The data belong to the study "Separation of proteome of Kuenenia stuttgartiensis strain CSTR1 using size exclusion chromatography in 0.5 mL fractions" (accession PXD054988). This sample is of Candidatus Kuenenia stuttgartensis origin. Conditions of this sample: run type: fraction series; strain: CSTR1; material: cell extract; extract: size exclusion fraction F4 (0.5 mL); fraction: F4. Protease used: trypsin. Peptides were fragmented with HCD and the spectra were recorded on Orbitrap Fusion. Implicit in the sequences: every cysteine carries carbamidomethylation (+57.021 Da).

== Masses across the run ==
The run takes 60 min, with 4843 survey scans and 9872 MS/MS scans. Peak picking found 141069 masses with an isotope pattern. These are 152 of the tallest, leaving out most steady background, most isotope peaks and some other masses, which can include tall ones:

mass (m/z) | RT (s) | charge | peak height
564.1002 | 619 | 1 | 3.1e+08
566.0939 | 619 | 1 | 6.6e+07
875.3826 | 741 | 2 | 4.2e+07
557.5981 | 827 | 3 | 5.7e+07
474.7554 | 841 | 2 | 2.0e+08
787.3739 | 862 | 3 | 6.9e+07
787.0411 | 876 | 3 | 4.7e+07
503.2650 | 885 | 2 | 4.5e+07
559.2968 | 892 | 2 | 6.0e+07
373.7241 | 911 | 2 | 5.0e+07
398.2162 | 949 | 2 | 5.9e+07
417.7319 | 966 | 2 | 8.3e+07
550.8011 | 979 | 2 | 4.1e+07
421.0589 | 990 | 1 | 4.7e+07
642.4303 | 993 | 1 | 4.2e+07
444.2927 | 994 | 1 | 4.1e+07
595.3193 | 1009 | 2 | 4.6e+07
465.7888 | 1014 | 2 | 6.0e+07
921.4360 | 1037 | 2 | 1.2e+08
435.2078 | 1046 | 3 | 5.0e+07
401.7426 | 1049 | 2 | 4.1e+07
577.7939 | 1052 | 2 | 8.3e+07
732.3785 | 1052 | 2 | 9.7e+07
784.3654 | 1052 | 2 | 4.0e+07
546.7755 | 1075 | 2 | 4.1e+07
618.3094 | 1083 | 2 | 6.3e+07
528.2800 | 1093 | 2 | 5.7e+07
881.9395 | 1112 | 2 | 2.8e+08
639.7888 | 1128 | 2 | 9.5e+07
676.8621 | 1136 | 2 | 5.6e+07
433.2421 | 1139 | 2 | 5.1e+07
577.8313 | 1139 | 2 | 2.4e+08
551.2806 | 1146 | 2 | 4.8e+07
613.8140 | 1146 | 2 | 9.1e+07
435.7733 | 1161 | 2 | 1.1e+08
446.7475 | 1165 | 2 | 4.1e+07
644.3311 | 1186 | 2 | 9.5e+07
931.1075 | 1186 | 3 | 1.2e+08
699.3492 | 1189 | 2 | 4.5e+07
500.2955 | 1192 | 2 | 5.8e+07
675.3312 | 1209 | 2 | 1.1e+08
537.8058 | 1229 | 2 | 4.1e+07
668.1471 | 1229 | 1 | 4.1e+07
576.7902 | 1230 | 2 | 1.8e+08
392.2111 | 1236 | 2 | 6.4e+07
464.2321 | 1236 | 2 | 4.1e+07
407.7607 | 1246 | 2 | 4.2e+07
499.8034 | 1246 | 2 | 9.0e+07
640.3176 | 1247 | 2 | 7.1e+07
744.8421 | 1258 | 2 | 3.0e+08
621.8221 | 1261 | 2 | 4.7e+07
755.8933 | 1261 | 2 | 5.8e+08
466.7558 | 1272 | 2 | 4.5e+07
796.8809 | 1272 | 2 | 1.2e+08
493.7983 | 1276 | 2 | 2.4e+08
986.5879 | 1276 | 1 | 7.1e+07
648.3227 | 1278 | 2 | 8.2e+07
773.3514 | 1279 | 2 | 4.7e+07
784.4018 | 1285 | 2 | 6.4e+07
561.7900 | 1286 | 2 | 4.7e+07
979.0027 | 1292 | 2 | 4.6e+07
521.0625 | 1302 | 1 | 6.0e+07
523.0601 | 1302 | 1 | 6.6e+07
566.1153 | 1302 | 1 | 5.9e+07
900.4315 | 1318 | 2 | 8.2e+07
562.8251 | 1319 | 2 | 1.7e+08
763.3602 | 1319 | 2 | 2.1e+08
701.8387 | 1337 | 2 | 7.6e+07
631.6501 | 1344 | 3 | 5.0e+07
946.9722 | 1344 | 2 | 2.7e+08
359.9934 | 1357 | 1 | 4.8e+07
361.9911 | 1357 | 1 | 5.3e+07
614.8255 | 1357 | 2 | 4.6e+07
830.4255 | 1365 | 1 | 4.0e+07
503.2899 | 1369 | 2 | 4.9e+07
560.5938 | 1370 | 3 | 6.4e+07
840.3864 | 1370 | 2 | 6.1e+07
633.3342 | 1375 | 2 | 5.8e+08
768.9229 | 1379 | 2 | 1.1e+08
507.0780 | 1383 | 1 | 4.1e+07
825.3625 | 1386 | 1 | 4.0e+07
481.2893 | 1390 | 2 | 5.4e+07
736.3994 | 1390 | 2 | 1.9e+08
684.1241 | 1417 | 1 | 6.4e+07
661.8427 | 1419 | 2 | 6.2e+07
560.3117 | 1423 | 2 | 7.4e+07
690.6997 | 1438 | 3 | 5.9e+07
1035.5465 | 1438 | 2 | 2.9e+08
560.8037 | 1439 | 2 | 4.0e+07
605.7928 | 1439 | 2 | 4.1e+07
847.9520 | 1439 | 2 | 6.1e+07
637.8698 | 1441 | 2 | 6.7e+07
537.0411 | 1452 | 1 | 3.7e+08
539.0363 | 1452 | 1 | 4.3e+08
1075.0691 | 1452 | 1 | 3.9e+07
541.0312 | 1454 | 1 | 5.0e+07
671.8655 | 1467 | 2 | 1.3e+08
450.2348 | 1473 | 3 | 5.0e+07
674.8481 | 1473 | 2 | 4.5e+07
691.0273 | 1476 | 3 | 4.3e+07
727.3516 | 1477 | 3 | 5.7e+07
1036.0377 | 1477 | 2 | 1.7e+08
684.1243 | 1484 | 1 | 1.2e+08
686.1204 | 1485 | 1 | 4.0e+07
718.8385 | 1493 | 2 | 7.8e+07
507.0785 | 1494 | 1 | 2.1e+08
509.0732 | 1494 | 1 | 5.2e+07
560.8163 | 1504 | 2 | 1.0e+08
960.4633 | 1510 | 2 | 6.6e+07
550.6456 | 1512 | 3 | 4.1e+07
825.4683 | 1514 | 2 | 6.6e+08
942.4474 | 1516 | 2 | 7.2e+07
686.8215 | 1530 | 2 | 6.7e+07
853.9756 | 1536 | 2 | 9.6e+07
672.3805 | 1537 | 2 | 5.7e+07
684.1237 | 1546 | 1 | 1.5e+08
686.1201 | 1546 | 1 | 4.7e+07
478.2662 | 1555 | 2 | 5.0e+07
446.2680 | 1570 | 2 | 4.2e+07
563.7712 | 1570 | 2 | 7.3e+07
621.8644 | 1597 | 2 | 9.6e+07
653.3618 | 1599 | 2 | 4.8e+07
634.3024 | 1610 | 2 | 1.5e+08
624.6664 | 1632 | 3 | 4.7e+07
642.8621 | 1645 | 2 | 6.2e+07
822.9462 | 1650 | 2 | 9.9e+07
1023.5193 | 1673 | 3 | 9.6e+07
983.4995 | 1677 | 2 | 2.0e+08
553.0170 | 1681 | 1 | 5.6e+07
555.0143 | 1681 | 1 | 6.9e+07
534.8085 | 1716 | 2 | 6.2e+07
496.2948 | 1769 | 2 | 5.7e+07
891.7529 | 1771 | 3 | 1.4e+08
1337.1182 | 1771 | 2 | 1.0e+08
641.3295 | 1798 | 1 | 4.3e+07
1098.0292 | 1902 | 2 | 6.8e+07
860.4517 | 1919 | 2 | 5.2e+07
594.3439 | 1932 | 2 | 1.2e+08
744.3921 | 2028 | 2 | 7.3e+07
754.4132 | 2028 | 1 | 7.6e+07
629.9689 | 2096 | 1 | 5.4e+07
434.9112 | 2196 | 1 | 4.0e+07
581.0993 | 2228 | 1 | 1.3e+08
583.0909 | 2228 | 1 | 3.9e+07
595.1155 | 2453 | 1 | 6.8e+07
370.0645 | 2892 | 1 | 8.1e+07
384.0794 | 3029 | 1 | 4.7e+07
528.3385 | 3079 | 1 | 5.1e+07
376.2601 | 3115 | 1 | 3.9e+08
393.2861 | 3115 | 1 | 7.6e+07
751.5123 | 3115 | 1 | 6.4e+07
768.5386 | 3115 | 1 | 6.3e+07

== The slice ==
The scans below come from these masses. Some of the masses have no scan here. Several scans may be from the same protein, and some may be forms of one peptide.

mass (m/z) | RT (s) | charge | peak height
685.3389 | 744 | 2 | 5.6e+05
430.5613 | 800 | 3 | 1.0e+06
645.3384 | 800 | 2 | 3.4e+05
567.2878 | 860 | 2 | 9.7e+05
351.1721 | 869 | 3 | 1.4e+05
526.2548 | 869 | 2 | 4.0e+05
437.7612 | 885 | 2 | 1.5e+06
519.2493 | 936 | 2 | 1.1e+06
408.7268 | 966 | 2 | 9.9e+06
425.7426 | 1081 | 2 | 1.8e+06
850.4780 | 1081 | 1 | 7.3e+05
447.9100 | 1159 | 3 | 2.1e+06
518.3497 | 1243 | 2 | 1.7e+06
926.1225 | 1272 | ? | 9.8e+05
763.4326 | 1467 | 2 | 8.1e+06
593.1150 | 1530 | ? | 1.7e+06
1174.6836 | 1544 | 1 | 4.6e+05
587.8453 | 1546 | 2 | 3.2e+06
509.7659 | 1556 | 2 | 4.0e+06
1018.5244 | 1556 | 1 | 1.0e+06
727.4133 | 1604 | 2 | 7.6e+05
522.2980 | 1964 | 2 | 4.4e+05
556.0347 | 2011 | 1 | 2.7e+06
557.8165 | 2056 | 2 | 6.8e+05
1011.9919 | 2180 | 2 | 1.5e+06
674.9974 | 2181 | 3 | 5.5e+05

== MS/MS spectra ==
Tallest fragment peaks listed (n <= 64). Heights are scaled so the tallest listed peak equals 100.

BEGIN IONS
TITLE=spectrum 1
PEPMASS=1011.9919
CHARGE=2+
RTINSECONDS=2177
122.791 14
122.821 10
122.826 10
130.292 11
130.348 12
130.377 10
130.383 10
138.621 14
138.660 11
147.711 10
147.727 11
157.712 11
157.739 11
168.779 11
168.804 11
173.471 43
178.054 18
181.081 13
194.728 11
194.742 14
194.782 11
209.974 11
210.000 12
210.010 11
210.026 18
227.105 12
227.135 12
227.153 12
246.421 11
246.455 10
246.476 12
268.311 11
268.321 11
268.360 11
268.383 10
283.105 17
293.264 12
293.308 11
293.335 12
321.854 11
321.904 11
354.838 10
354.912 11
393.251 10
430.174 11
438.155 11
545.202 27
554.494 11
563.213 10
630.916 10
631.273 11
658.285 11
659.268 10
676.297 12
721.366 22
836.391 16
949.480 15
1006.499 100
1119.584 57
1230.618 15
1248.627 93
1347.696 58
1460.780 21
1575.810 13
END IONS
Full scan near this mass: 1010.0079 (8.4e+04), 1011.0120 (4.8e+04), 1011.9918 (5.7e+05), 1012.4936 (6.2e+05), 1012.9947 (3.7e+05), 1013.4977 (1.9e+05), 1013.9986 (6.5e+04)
Top hit: EGNFDLVELGLDEFQAAR
Estimated probability: 0.99
Protein: Putative NAD(P) oxidoreductase, FAD-containing subunit (KsCSTR_29670, Q1Q5P1, Kuenenia stuttgartiensis)
Interpreted peaks: 283.105: b3-H2O, 430.174: b4-H2O, 545.202: b5-H2O, 563.213: b5, 658.285: b6-H2O, 659.268: b6-NH3, 676.297: b6, 721.366: y6, 836.391: y7, 949.480: y8, 1006.499: y9, 1119.584: y10, 1230.618: y11-H2O, 1248.627: y11, 1347.696: y12, 1460.780: y13, 1575.810: y14

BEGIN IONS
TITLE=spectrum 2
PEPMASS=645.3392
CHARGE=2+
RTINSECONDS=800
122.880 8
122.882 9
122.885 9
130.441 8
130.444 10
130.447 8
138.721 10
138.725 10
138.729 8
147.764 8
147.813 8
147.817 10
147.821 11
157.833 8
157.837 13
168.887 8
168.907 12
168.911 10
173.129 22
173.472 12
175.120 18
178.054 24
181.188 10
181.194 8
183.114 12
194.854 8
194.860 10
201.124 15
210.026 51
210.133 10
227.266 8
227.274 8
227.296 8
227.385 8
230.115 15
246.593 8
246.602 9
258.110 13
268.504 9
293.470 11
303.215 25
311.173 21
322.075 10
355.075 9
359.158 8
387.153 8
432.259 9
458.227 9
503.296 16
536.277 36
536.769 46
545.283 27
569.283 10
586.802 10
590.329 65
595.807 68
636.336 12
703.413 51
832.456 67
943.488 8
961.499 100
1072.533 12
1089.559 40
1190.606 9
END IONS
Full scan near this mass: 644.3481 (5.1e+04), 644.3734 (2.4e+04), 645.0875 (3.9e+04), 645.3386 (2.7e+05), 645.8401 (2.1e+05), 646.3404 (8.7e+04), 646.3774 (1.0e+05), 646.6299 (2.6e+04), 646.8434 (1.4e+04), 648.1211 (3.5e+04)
Top hit: VTQEELSAEKR
Estimated probability: 0.99
Protein: Membrane protein insertase YidC (YidC, Q1PZG1, Kuenenia stuttgartiensis)
Interpreted peaks: 173.129: a2, 175.120: y1, 183.114: b2-H2O, 201.124: b2, 230.115: TQ internal, 258.110: QE internal, 303.215: y2, 311.173: b3-H2O, 359.158: TQE internal, 387.153: QEE internal, 432.259: y3, 458.227: b4, 503.296: y4, 536.277: y9-H2O 2+, 536.769: y9-NH3 2+, 545.283: y9 2+, 586.802: y10-H2O 2+, 590.329: y5, 595.807: y10 2+, 636.336: precursor-H2O 2+, 703.413: y6, 832.456: y7, 943.488: y8-H2O, 961.499: y8, 1072.533: y9-NH3, 1089.559: y9, 1190.606: y10

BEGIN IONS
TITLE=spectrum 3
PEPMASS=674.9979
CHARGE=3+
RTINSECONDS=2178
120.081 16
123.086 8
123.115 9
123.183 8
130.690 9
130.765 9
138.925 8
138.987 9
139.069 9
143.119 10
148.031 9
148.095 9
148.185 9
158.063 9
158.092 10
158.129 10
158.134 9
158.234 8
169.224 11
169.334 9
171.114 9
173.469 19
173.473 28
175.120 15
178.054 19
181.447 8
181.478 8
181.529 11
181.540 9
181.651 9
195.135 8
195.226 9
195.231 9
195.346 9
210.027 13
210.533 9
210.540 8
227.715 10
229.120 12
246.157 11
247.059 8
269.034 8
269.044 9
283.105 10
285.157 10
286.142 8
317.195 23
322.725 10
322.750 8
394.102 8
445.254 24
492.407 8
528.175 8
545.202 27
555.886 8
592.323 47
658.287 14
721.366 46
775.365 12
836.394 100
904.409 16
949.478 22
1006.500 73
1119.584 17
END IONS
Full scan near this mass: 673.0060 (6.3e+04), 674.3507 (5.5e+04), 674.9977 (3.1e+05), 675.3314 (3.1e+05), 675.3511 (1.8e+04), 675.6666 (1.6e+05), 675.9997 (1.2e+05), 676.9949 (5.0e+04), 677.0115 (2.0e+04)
The same neutral mass as scan 1, in a different charge state and at about the same time. The peaks in common include scan 1's y6, y7, y8, y9 and y10.
Top hit: EGNFDLVELGLDEFQAAR
Estimated probability: 0.99
Protein: Putative NAD(P) oxidoreductase, FAD-containing subunit (KsCSTR_29670, Q1Q5P1, Kuenenia stuttgartiensis)
Interpreted peaks: 120.081: immonium F, 143.119: LG-CO internal, 158.092: y1-NH3, 171.114: LG internal, 175.120: y1, 229.120: DL internal, 246.157: y2, 283.105: b3-H2O, 286.142: GLD internal, 317.195: y3, 445.254: y4, 545.202: b5-H2O, 592.323: y5, 658.287: b6-H2O, 721.366: y6, 775.365: b7, 836.394: y7, 904.409: b8, 949.478: y8, 1006.500: y9, 1119.584: y10

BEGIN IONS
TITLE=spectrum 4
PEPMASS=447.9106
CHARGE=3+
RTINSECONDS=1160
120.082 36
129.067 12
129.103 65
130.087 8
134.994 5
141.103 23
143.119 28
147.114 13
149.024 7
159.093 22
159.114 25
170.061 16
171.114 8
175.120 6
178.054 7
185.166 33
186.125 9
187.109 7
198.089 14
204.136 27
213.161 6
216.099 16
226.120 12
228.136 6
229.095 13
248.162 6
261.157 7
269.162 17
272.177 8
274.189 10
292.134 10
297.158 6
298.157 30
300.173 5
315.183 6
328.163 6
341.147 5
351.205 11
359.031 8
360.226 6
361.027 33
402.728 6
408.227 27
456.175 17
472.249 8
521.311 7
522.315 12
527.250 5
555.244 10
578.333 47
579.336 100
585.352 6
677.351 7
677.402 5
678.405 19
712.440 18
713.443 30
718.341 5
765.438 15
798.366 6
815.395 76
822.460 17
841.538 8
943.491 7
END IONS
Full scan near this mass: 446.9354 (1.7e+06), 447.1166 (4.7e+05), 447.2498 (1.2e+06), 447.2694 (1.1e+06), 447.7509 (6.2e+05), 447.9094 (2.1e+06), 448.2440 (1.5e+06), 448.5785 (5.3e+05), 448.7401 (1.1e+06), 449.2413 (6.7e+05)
Top hit: VLWKPNEDVNK
Estimated probability: 0.99
Protein: Putative NAD(P) oxidoreductase, FAD-containing subunit (KsCSTR_29670, Q1Q5P1, Kuenenia stuttgartiensis)
Interpreted peaks: 129.103: y1-H2O, 130.087: y1-NH3, 147.114: y1, 159.093: immonium W, 185.166: a2, 213.161: b2, 261.157: y2, 360.226: y3, 472.249: y8 2+, 718.341: y6, 798.366: y7-NH3, 815.395: y7, 943.491: y8
Another precursor seems to contribute: AGSVGIGFGK (2+, m/z 446.75): 129.067: b2, 204.136: y2, 216.099: b3, 351.205: y3, 408.227: y4, 521.311: y5, 578.333: y6, 677.402: y7

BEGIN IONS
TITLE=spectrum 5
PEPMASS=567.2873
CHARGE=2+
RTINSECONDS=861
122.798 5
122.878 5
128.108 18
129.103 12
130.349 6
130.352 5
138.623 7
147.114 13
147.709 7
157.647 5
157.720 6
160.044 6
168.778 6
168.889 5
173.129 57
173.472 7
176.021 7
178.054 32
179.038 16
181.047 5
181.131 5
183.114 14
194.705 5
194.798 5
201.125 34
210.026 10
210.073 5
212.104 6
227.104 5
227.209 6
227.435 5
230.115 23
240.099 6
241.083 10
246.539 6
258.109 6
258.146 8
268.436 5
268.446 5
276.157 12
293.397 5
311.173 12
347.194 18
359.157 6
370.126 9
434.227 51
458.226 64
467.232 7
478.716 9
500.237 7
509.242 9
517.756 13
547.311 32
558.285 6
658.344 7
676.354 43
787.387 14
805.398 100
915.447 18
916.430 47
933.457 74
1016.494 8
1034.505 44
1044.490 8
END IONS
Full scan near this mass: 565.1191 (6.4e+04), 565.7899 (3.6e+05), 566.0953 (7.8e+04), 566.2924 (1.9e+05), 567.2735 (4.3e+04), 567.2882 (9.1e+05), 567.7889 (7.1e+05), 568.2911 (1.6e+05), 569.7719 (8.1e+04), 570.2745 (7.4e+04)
Against scan 2, this peptide measures about 156.10 Da lighter. Recurring here: scan 2's b2 and b4. Shifted by that mass: scan 2's y2 to 147.114 (y1 here), y3 to 276.157 (y2 here), y4 to 347.194 (y3 here), y5 to 434.227 (y4 here), y6 to 547.311 (y5 here).
Top hit: VTQEELSAEK
Estimated probability: 0.99
Protein: Membrane protein insertase YidC (YidC, Q1PZG1, Kuenenia stuttgartiensis)
Interpreted peaks: 129.103: y1-H2O, 147.114: y1, 173.129: a2, 183.114: b2-H2O, 201.125: b2, 212.104: TQ-H2O internal, 230.115: TQ internal, 240.099: QE-H2O internal, 258.109: QE internal, 258.146: y2-H2O, 276.157: y2, 311.173: b3-H2O, 347.194: y3, 359.157: TQE internal, 434.227: y4, 458.226: b4, 467.232: y8 2+, 500.237: QEEL internal, 509.242: y9-NH3 2+, 517.756: y9 2+, 547.311: y5, 558.285: precursor-H2O 2+, 658.344: y6-H2O, 676.354: y6, 787.387: b7, 805.398: y7, 915.447: y8-H2O, 916.430: y8-NH3, 933.457: y8, 1016.494: y9-H2O, 1034.505: y9

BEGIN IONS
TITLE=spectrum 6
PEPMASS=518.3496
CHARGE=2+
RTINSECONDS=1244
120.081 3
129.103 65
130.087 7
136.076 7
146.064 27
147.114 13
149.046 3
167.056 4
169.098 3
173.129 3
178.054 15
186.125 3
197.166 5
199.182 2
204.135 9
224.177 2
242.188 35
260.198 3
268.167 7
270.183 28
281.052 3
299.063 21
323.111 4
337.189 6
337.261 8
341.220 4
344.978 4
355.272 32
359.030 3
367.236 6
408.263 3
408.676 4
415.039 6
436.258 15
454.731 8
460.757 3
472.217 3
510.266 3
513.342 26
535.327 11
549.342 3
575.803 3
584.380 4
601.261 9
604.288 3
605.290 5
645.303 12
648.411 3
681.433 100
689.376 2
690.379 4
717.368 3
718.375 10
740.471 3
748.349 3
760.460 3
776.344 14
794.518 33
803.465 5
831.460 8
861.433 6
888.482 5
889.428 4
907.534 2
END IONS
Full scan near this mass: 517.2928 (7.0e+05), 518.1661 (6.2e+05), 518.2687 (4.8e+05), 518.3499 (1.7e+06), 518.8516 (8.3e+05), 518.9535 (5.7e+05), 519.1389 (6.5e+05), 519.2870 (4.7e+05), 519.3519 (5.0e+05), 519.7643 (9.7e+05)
Top hit: IKIPAPAVVK
Estimated probability: 0.85
Other contenders: anything else - 0.15
Protein: Putative NAD(P) oxidoreductase, FAD-containing subunit (KsCSTR_29670, Q1Q5P1, Kuenenia stuttgartiensis)
Interpreted peaks: 129.103: y1-H2O, 130.087: y1-NH3, 147.114: y1, 224.177: b2-H2O, 242.188: b2, 268.167: PAV internal, 270.183: AVV internal, 337.189: PAPA internal, 337.261: b3-H2O, 341.220: y7 2+, 355.272: b3, 367.236: PAVV internal, 436.258: PAPAV internal, 513.342: y5, 535.327: PAPAVV internal, 584.380: y6, 681.433: y7, 794.518: y8

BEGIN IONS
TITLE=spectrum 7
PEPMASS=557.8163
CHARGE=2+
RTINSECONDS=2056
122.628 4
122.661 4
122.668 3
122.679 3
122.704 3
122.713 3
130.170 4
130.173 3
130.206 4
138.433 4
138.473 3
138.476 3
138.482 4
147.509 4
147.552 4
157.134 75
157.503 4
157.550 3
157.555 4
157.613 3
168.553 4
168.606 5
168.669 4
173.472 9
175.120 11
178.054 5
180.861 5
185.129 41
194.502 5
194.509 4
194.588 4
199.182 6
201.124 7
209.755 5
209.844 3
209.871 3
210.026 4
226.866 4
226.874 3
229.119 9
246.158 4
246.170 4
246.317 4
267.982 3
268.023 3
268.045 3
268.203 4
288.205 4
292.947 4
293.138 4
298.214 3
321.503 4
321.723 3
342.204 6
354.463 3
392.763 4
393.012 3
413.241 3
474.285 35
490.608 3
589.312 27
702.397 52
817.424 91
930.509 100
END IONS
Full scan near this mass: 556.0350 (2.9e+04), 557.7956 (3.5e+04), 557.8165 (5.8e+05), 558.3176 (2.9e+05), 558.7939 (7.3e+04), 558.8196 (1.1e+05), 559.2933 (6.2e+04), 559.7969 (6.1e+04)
Top hit: ALLDLDWLR
Estimated probability: 0.99
Protein: Putative NAD(P) oxidoreductase, FAD-containing subunit (KsCSTR_29670, Q1Q5P1, Kuenenia stuttgartiensis)
Interpreted peaks: 157.134: a2, 175.120: y1, 185.129: b2, 201.124: LD-CO internal, 229.119: LD internal, 288.205: y2, 298.214: b3, 342.204: LLD internal, 413.241: b4, 474.285: y3, 589.312: y4, 702.397: y5, 817.424: y6, 930.509: y7

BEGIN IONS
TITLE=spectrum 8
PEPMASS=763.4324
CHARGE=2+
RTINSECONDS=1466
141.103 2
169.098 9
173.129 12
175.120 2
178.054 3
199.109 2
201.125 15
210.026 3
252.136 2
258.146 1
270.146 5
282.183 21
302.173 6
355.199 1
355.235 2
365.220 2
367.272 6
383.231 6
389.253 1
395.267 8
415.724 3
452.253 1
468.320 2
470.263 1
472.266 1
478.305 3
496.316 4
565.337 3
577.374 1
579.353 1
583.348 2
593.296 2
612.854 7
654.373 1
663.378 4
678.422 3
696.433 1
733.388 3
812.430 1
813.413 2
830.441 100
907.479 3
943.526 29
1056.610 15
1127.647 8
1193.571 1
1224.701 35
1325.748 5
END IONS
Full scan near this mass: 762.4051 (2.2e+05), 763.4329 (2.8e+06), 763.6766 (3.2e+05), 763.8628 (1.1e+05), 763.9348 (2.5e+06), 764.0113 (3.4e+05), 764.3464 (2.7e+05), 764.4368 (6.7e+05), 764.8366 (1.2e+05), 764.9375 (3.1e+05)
Top hit: TVTPALLPSQETLR
Estimated probability: 0.99
Protein: Membrane protein insertase YidC (YidC, Q1PZG1, Kuenenia stuttgartiensis)
Interpreted peaks: 141.103: PA-CO internal, 169.098: PA internal, 173.129: a2, 175.120: y1, 199.109: TP internal, 201.125: b2, 252.136: TPA-H2O internal, 270.146: TPA internal, 282.183: PAL internal, 302.173: b3, 383.231: TPAL internal, 389.253: y3, 395.267: PALL internal, 415.724: y7 2+, 452.253: b5-H2O, 470.263: b5, 472.266: y8 2+, 565.337: b6-H2O, 579.353: PALLPS internal, 583.348: b6, 612.854: y11 2+, 654.373: y12-H2O 2+, 663.378: y12 2+, 678.422: b7-H2O, 696.433: b7, 733.388: y6, 812.430: y7-H2O, 813.413: y7-NH3, 830.441: y7, 943.526: y8, 1056.610: y9, 1127.647: y10, 1224.701: y11, 1325.748: y12

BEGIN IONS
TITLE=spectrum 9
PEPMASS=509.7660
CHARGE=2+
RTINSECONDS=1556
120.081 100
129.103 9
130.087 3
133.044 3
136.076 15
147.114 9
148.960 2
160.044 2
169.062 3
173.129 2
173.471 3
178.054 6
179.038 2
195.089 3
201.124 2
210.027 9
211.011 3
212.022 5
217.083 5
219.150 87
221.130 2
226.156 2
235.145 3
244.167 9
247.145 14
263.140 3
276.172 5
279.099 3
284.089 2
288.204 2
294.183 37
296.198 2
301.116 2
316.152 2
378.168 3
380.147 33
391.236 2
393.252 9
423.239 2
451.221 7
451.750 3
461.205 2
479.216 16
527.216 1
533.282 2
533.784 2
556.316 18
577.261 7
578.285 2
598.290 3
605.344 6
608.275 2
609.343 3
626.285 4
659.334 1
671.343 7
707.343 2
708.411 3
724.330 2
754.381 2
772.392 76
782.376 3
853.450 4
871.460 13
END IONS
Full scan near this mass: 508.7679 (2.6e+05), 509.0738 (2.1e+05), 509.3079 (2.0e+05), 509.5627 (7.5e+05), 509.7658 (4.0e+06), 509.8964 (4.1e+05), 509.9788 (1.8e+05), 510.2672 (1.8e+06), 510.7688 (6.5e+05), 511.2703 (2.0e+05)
Top hit: FVTDYVFK
Estimated probability: 0.99
Protein: Putative NAD(P) oxidoreductase, FAD-containing subunit (KsCSTR_29670, Q1Q5P1, Kuenenia stuttgartiensis)
Interpreted peaks: 120.081: immonium F, 129.103: y1-H2O, 130.087: y1-NH3, 136.076: immonium Y, 147.114: y1, 173.129: VT-CO internal, 201.124: VT internal, 217.083: TD internal, 219.150: a2, 235.145: YV-CO internal, 247.145: b2, 263.140: YV internal, 276.172: y2-H2O, 279.099: DY internal, 294.183: y2, 316.152: VTD internal, 378.168: DYV internal, 380.147: TDY internal, 393.252: y3, 479.216: VTDY internal, 556.316: y4, 598.290: a5, 608.275: b5-H2O, 626.285: b5, 671.343: y5, 707.343: b6-H2O, 754.381: y6-H2O, 772.392: y6, 853.450: y7-H2O, 871.460: y7

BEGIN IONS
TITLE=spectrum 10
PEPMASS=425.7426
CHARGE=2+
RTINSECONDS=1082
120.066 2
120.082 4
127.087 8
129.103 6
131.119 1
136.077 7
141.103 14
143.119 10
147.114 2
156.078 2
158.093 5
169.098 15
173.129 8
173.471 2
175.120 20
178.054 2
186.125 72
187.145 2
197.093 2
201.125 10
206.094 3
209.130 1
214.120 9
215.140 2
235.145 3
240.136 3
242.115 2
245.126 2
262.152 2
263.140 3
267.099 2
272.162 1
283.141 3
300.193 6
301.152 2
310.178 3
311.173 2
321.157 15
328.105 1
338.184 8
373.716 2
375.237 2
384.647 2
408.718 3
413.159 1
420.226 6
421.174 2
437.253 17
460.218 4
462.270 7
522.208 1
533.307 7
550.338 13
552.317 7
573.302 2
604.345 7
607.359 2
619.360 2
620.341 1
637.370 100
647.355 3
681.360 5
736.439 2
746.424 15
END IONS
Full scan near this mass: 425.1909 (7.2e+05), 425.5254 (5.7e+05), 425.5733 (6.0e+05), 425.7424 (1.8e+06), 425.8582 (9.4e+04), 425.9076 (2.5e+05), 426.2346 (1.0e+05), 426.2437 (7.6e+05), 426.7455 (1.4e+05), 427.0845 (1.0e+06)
Top hit: NVSIVYR
Estimated probability: 0.99
Protein: Putative NAD(P) oxidoreductase, FAD-containing subunit (KsCSTR_29670, Q1Q5P1, Kuenenia stuttgartiensis)
Interpreted peaks: 136.077: immonium Y, 158.093: y1-NH3, 173.129: SI-CO internal, 175.120: y1, 186.125: a2, 197.093: b2-NH3, 201.125: SI internal, 214.120: b2, 235.145: VY-CO internal, 263.140: VY internal, 283.141: b3-H2O, 300.193: VSI internal, 301.152: b3, 321.157: y2-NH3, 338.184: y2, 420.226: y3-NH3, 437.253: y3, 533.307: y4-NH3, 550.338: y4, 619.360: y5-H2O, 620.341: y5-NH3, 637.370: y5, 736.439: y6

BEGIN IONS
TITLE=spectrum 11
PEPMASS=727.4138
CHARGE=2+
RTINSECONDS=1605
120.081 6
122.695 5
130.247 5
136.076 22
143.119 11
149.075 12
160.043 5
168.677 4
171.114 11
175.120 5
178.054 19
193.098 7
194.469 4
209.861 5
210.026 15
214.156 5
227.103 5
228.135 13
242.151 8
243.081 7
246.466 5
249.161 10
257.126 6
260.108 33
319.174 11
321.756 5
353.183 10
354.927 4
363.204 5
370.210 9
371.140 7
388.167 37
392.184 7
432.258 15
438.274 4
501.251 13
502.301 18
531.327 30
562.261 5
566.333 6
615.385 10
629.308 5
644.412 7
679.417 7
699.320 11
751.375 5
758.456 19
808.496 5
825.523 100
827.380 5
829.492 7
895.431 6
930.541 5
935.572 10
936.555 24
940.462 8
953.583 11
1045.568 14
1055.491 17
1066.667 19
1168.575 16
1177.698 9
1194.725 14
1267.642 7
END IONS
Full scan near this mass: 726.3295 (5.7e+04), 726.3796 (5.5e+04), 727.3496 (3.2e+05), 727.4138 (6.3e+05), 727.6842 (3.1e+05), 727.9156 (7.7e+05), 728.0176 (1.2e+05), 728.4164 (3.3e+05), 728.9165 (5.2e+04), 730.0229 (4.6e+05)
Top hit: MQQLQPLINQLK
Estimated probability: 0.99
Protein: Membrane protein insertase YidC (YidC, Q1PZG1, Kuenenia stuttgartiensis)
Interpreted peaks: 214.156: QL-CO internal, 228.135: IN internal, 242.151: QL internal, 243.081: b2-NH3, 257.126: QQ internal, 260.108: b2, 370.210: QQL internal, 371.140: b3-NH3, 388.167: b3, 438.274: PLIN internal, 501.251: b4, 502.301: y4, 566.333: PLINQ internal, 615.385: y5, 629.308: b5, 679.417: PLINQL internal, 808.496: y7-NH3, 825.523: y7, 936.555: y8-NH3, 953.583: y8, 1066.667: y9, 1177.698: y10-NH3, 1194.725: y10

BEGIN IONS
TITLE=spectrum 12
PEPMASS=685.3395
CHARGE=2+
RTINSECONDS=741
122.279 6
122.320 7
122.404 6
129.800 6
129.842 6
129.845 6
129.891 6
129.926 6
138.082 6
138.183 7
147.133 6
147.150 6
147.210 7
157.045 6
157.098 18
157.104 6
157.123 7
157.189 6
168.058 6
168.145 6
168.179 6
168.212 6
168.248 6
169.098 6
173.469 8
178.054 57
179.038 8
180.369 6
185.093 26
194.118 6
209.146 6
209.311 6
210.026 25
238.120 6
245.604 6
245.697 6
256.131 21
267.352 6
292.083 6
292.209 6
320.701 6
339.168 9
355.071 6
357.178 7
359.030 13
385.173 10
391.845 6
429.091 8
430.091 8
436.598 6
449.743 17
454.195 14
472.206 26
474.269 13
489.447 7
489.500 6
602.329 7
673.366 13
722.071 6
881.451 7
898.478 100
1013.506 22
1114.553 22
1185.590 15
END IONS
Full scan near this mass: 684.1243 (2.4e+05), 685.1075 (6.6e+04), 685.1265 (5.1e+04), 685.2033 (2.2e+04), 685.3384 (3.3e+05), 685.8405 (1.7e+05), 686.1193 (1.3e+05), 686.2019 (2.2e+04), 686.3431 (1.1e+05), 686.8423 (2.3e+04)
Top hit: SPATDPQAQAQQK
Estimated probability: 0.99
Protein: Membrane protein insertase YidC (YidC, Q1PZG1, Kuenenia stuttgartiensis)
Interpreted peaks: 157.098: a2, 169.098: PA internal, 185.093: b2, 238.120: b3-H2O, 256.131: b3, 339.168: b4-H2O, 357.178: b4, 385.173: PATD internal, 449.743: y8 2+, 454.195: b5-H2O, 472.206: b5, 474.269: y4, 602.329: y5, 673.366: y6, 881.451: y8-NH3, 898.478: y8, 1013.506: y9, 1114.553: y10, 1185.590: y11

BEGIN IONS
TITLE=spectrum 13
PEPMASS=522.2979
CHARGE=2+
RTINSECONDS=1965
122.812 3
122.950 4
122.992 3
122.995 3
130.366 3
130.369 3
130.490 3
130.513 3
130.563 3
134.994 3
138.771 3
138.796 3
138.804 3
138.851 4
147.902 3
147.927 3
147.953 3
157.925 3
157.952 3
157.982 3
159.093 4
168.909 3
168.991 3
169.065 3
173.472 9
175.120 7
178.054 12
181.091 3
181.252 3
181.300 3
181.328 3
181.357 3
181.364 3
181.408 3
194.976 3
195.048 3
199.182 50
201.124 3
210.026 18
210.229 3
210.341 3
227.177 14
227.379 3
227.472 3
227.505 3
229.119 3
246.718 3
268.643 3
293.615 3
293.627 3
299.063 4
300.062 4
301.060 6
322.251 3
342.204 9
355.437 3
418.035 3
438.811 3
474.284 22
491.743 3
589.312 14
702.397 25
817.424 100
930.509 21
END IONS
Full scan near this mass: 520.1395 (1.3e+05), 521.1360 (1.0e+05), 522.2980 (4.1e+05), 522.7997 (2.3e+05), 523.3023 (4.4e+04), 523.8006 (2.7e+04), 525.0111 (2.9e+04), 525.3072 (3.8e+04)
Against scan 7, this peptide measures about 71.04 Da lighter. The peaks in common include scan 7's y1, y3, y4, y5, y6 and y7. Moved by the same mass: that scan's b3 to 227.177 (b2 here), b4 to 342.204 (b3 here).
Top hit: LLDLDWLR
Estimated probability: 0.99
Protein: Putative NAD(P) oxidoreductase, FAD-containing subunit (KsCSTR_29670, Q1Q5P1, Kuenenia stuttgartiensis)
Interpreted peaks: 159.093: immonium W, 175.120: y1, 199.182: a2, 201.124: LD-CO internal, 227.177: b2, 229.119: LD internal, 342.204: b3, 474.284: y3, 589.312: y4, 702.397: y5, 817.424: y6, 930.509: y7

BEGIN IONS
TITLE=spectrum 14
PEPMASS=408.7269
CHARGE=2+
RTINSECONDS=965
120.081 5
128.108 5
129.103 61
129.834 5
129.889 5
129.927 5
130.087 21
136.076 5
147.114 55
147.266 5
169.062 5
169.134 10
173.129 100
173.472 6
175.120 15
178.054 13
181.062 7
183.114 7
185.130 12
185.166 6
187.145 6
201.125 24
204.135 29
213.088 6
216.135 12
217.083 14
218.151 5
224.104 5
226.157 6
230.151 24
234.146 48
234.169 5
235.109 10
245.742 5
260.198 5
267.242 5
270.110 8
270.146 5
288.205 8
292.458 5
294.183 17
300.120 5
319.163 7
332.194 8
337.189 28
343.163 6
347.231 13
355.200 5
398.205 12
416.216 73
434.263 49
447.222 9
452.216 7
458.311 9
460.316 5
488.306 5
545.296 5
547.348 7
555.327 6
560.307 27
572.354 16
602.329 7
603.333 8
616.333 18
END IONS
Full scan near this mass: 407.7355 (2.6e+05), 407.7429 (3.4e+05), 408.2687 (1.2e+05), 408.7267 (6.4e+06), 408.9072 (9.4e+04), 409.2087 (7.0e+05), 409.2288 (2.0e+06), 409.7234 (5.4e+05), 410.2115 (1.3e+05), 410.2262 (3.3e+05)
Top hit: TVSIPDGK
Estimated probability: 0.98
Protein: Membrane protein insertase YidC (YidC, Q1PZG1, Kuenenia stuttgartiensis)
Interpreted peaks: 129.103: y1-H2O, 130.087: y1-NH3, 147.114: y1, 173.129: a2, 183.114: b2-H2O, 201.125: b2, 204.135: y2, 270.110: PDG internal, 270.146: b3-H2O, 319.163: y3, 398.205: y4-H2O, 416.216: y4, 616.333: y6

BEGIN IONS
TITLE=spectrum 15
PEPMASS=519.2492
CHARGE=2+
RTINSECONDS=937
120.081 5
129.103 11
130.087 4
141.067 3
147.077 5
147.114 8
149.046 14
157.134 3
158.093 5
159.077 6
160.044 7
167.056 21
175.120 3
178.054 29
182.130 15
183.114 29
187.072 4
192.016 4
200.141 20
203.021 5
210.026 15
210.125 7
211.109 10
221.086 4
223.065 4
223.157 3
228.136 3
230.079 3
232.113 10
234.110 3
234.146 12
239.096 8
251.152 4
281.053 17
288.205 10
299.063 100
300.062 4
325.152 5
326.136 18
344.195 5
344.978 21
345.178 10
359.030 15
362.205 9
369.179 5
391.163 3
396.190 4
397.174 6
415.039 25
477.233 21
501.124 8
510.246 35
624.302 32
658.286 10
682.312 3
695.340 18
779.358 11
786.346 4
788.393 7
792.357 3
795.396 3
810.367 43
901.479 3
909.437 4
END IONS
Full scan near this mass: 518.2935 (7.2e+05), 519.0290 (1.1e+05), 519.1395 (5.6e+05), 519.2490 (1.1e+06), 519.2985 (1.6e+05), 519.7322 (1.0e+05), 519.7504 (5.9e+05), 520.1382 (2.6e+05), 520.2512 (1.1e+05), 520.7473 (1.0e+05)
Top hit: QVDAFDQSK
Estimated probability: 0.99
Protein: Putative NAD(P) oxidoreductase, FAD-containing subunit (KsCSTR_29670, Q1Q5P1, Kuenenia stuttgartiensis)
Interpreted peaks: 120.081: immonium F, 129.103: y1-H2O, 130.087: y1-NH3, 147.114: y1, 200.141: a2, 210.125: b2-H2O, 211.109: b2-NH3, 228.136: b2, 234.146: y2, 325.152: b3-H2O, 326.136: b3-NH3, 344.195: y3-H2O, 345.178: y3-NH3, 362.205: y3, 391.163: FDQ internal, 396.190: b4-H2O, 397.174: b4-NH3, 477.233: y4, 510.246: precursor-H2O 2+, 624.302: y5, 658.286: b6-H2O, 695.340: y6, 786.346: b7-H2O, 792.357: y7-H2O, 810.367: y7, 909.437: y8

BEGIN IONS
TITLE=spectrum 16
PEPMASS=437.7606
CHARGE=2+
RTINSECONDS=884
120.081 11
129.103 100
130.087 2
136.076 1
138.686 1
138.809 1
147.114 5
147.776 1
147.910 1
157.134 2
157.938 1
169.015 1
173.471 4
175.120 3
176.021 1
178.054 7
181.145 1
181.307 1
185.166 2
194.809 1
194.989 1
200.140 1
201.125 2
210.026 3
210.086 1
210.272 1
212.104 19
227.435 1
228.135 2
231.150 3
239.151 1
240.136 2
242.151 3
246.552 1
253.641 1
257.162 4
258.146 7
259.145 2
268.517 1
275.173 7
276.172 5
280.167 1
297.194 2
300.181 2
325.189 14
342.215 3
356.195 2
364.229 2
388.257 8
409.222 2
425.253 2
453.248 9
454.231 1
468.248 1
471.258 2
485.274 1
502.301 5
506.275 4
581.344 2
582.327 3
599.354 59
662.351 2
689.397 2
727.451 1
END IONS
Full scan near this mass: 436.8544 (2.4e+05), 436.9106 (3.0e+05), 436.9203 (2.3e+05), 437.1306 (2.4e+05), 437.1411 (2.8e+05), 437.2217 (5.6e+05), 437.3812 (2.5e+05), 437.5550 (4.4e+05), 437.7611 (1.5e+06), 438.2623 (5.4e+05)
Top hit: FKPNIQK
Estimated probability: 0.99
Protein: Large ribosomal subunit protein bL28 (rpmB, Q1Q1K6, Kuenenia stuttgartiensis)
Interpreted peaks: 120.081: immonium F, 129.103: y1-H2O, 130.087: y1-NH3, 147.114: y1, 257.162: y2-H2O, 258.146: y2-NH3, 259.145: b2-NH3, 275.173: y2, 276.172: b2, 300.181: y5 2+, 325.189: PNI internal, 356.195: b3-NH3, 364.229: y6 2+, 388.257: y3, 453.248: PNIQ internal, 485.274: y4-NH3, 502.301: y4, 582.327: y5-NH3, 599.354: y5, 727.451: y6

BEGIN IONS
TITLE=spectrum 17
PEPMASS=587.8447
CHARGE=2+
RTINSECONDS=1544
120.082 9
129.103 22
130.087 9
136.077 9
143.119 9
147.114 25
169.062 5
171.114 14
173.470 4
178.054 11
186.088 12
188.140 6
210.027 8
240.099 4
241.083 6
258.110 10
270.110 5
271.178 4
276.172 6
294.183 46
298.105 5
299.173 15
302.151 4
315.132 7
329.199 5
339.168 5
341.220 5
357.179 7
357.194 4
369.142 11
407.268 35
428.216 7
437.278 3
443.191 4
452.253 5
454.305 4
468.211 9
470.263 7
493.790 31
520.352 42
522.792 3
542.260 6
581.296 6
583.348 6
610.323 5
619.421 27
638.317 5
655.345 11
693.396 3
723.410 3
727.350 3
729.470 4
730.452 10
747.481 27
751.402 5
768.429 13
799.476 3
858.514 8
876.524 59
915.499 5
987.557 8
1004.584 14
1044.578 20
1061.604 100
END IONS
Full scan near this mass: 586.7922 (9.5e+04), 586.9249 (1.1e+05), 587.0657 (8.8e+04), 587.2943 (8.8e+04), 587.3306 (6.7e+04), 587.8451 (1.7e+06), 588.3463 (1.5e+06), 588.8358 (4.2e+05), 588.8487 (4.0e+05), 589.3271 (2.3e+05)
Top hit: IGQEQVLLFK
Estimated probability: 0.99
Protein: Membrane protein insertase YidC (YidC, Q1PZG1, Kuenenia stuttgartiensis)
Interpreted peaks: 120.082: immonium F, 129.103: y1-H2O, 130.087: y1-NH3, 143.119: a2, 147.114: y1, 171.114: b2, 186.088: GQ internal, 240.099: QE-H2O internal, 258.110: QE internal, 271.178: a3, 276.172: y2-H2O, 294.183: y2, 299.173: b3, 315.132: GQE internal, 339.168: EQV-H2O internal, 341.220: QVL internal, 357.179: EQV internal, 407.268: y3, 428.216: b4, 443.191: GQEQ internal, 454.305: QVLL internal, 470.263: EQVL internal, 493.790: y8-H2O 2+, 520.352: y4, 522.792: y9-NH3 2+, 619.421: y5, 638.317: b6-NH3, 655.345: b6, 730.452: y6-NH3, 747.481: y6, 751.402: b7-NH3, 768.429: b7, 858.514: y7-H2O, 876.524: y7, 987.557: y8-NH3, 1004.584: y8, 1044.578: y9-NH3, 1061.604: y9

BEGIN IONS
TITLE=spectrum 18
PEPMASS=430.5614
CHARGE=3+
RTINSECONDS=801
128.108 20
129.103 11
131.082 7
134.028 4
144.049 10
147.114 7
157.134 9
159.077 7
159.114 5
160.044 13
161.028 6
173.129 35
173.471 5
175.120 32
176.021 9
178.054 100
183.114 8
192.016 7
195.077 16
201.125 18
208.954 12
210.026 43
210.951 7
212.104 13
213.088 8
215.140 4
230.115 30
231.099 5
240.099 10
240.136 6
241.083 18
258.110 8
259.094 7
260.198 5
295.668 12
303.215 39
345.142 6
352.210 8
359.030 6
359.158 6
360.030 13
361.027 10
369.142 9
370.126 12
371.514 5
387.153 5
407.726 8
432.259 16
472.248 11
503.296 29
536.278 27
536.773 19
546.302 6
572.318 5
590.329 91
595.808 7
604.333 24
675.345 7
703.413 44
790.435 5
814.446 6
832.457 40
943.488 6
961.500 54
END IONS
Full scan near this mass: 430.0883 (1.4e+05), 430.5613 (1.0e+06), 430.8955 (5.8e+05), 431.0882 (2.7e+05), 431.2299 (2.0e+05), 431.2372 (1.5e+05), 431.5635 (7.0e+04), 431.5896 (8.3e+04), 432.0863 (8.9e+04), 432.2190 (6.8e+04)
Same neutral mass as scan 2, in a different charge state and at about the same time. The peaks in common include that scan's y2, y3, y4, y5, y6, y7, y8 and y10 2+.
Top hit: VTQEELSAEKR
Estimated probability: 0.99
Protein: Membrane protein insertase YidC (YidC, Q1PZG1, Kuenenia stuttgartiensis)
Interpreted peaks: 131.082: SA-CO internal, 159.077: SA internal, 173.129: a2, 175.120: y1, 183.114: b2-H2O, 201.125: b2, 212.104: TQ-H2O internal, 230.115: TQ internal, 231.099: EE-CO internal, 240.099: QE-H2O internal, 241.083: EE-H2O internal, 258.110: QE internal, 259.094: EE internal, 295.668: y5 2+, 303.215: y2, 352.210: y6 2+, 359.158: TQE internal, 369.142: QEE-H2O internal, 387.153: QEE internal, 407.726: y7-H2O 2+, 432.259: y3, 472.248: y8-H2O 2+, 503.296: y4, 536.278: y9-H2O 2+, 536.773: y9-NH3 2+, 572.318: y5-H2O, 590.329: y5, 595.808: y10 2+, 703.413: y6, 814.446: y7-H2O, 832.457: y7, 943.488: y8-H2O, 961.500: y8

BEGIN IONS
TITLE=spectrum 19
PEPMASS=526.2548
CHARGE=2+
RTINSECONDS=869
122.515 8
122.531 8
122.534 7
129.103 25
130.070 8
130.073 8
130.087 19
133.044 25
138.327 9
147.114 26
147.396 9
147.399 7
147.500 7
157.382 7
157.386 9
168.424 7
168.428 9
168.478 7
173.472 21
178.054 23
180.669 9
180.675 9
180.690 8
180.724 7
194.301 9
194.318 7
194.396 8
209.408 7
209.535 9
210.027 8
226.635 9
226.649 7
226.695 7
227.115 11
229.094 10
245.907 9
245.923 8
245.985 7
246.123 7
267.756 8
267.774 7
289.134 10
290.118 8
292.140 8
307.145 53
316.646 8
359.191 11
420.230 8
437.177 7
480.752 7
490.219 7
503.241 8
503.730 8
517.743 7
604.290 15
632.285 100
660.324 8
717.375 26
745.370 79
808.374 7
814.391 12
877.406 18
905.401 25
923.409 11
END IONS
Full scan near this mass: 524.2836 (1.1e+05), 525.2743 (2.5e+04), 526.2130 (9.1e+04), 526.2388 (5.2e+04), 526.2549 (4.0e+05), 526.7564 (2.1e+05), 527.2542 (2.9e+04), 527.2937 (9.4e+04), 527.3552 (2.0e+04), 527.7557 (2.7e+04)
Top hit: SRVCEICK
Estimated probability: 0.98
Protein: Large ribosomal subunit protein bL28 (rpmB, Q1Q1K6, Kuenenia stuttgartiensis)
Interpreted peaks: 129.103: y1-H2O, 130.087: y1-NH3, 133.044: immonium C(cam), 147.114: y1, 227.115: b2-NH3, 289.134: y2-H2O, 290.118: y2-NH3, 307.145: y2, 316.646: b5 2+, 420.230: y3, 503.241: b4, 517.743: precursor-NH3 2+, 604.290: a5, 632.285: b5, 717.375: a6, 745.370: b6, 808.374: y6, 877.406: a7, 905.401: b7

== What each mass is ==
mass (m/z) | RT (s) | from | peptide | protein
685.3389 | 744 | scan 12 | SPATDPQAQAQQK | YidC
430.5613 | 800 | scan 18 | VTQEELSAEKR | YidC
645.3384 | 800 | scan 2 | VTQEELSAEKR | YidC
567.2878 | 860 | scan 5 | VTQEELSAEK | YidC
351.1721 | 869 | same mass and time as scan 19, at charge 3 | SRVCEICK | rpmB
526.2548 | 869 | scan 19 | SRVCEICK | rpmB
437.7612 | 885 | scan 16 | FKPNIQK | rpmB
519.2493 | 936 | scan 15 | QVDAFDQSK | Putative NAD(P) oxidoreductase, FAD-containing subunit (Q1Q5P1)
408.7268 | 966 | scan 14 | TVSIPDGK | YidC
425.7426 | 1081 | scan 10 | NVSIVYR | Putative NAD(P) oxidoreductase, FAD-containing subunit (Q1Q5P1)
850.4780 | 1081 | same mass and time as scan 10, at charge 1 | NVSIVYR | Putative NAD(P) oxidoreductase, FAD-containing subunit (Q1Q5P1)
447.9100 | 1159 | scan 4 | VLWKPNEDVNK | Putative NAD(P) oxidoreductase, FAD-containing subunit (Q1Q5P1)
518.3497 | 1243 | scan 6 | IKIPAPAVVK | Putative NAD(P) oxidoreductase, FAD-containing subunit (Q1Q5P1)
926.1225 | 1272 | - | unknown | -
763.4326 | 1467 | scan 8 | TVTPALLPSQETLR | YidC
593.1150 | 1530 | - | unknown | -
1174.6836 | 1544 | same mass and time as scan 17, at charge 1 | IGQEQVLLFK | YidC
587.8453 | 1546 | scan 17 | IGQEQVLLFK | YidC
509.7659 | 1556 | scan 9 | FVTDYVFK | Putative NAD(P) oxidoreductase, FAD-containing subunit (Q1Q5P1)
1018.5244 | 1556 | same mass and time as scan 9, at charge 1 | FVTDYVFK | Putative NAD(P) oxidoreductase, FAD-containing subunit (Q1Q5P1)
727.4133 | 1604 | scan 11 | MQQLQPLINQLK | YidC
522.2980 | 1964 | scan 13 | LLDLDWLR | Putative NAD(P) oxidoreductase, FAD-containing subunit (Q1Q5P1)
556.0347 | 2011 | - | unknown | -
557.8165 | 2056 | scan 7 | ALLDLDWLR | Putative NAD(P) oxidoreductase, FAD-containing subunit (Q1Q5P1)
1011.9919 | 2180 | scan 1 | EGNFDLVELGLDEFQAAR | Putative NAD(P) oxidoreductase, FAD-containing subunit (Q1Q5P1)
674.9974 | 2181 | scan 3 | EGNFDLVELGLDEFQAAR | Putative NAD(P) oxidoreductase, FAD-containing subunit (Q1Q5P1)

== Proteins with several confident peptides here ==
- Scans 1, 3, 4, 6, 7, 9, 10, 13 and 15: 8 peptides of Putative NAD(P) oxidoreductase, FAD-containing subunit (KsCSTR_29670, Q1Q5P1, Kuenenia stuttgartiensis). These scans cover residues 13-21, 94-101, 104-113, 273-279, 470-487, 523-531 and 569-579 of its 581 residues.
- Scans 2, 5, 8, 11, 12, 14, 17 and 18: 7 peptides of Membrane protein insertase YidC (YidC, Q1PZG1, Kuenenia stuttgartiensis). These scans cover residues 34-44, 54-67, 165-172, 387-398, 408-417 and 503-515 of its 563 residues.
- Scans 16 and 19: 2 peptides of Large ribosomal subunit protein bL28 (rpmB, Q1Q1K6, Kuenenia stuttgartiensis). These scans cover residues 14-21 and 54-60 of its 89 residues.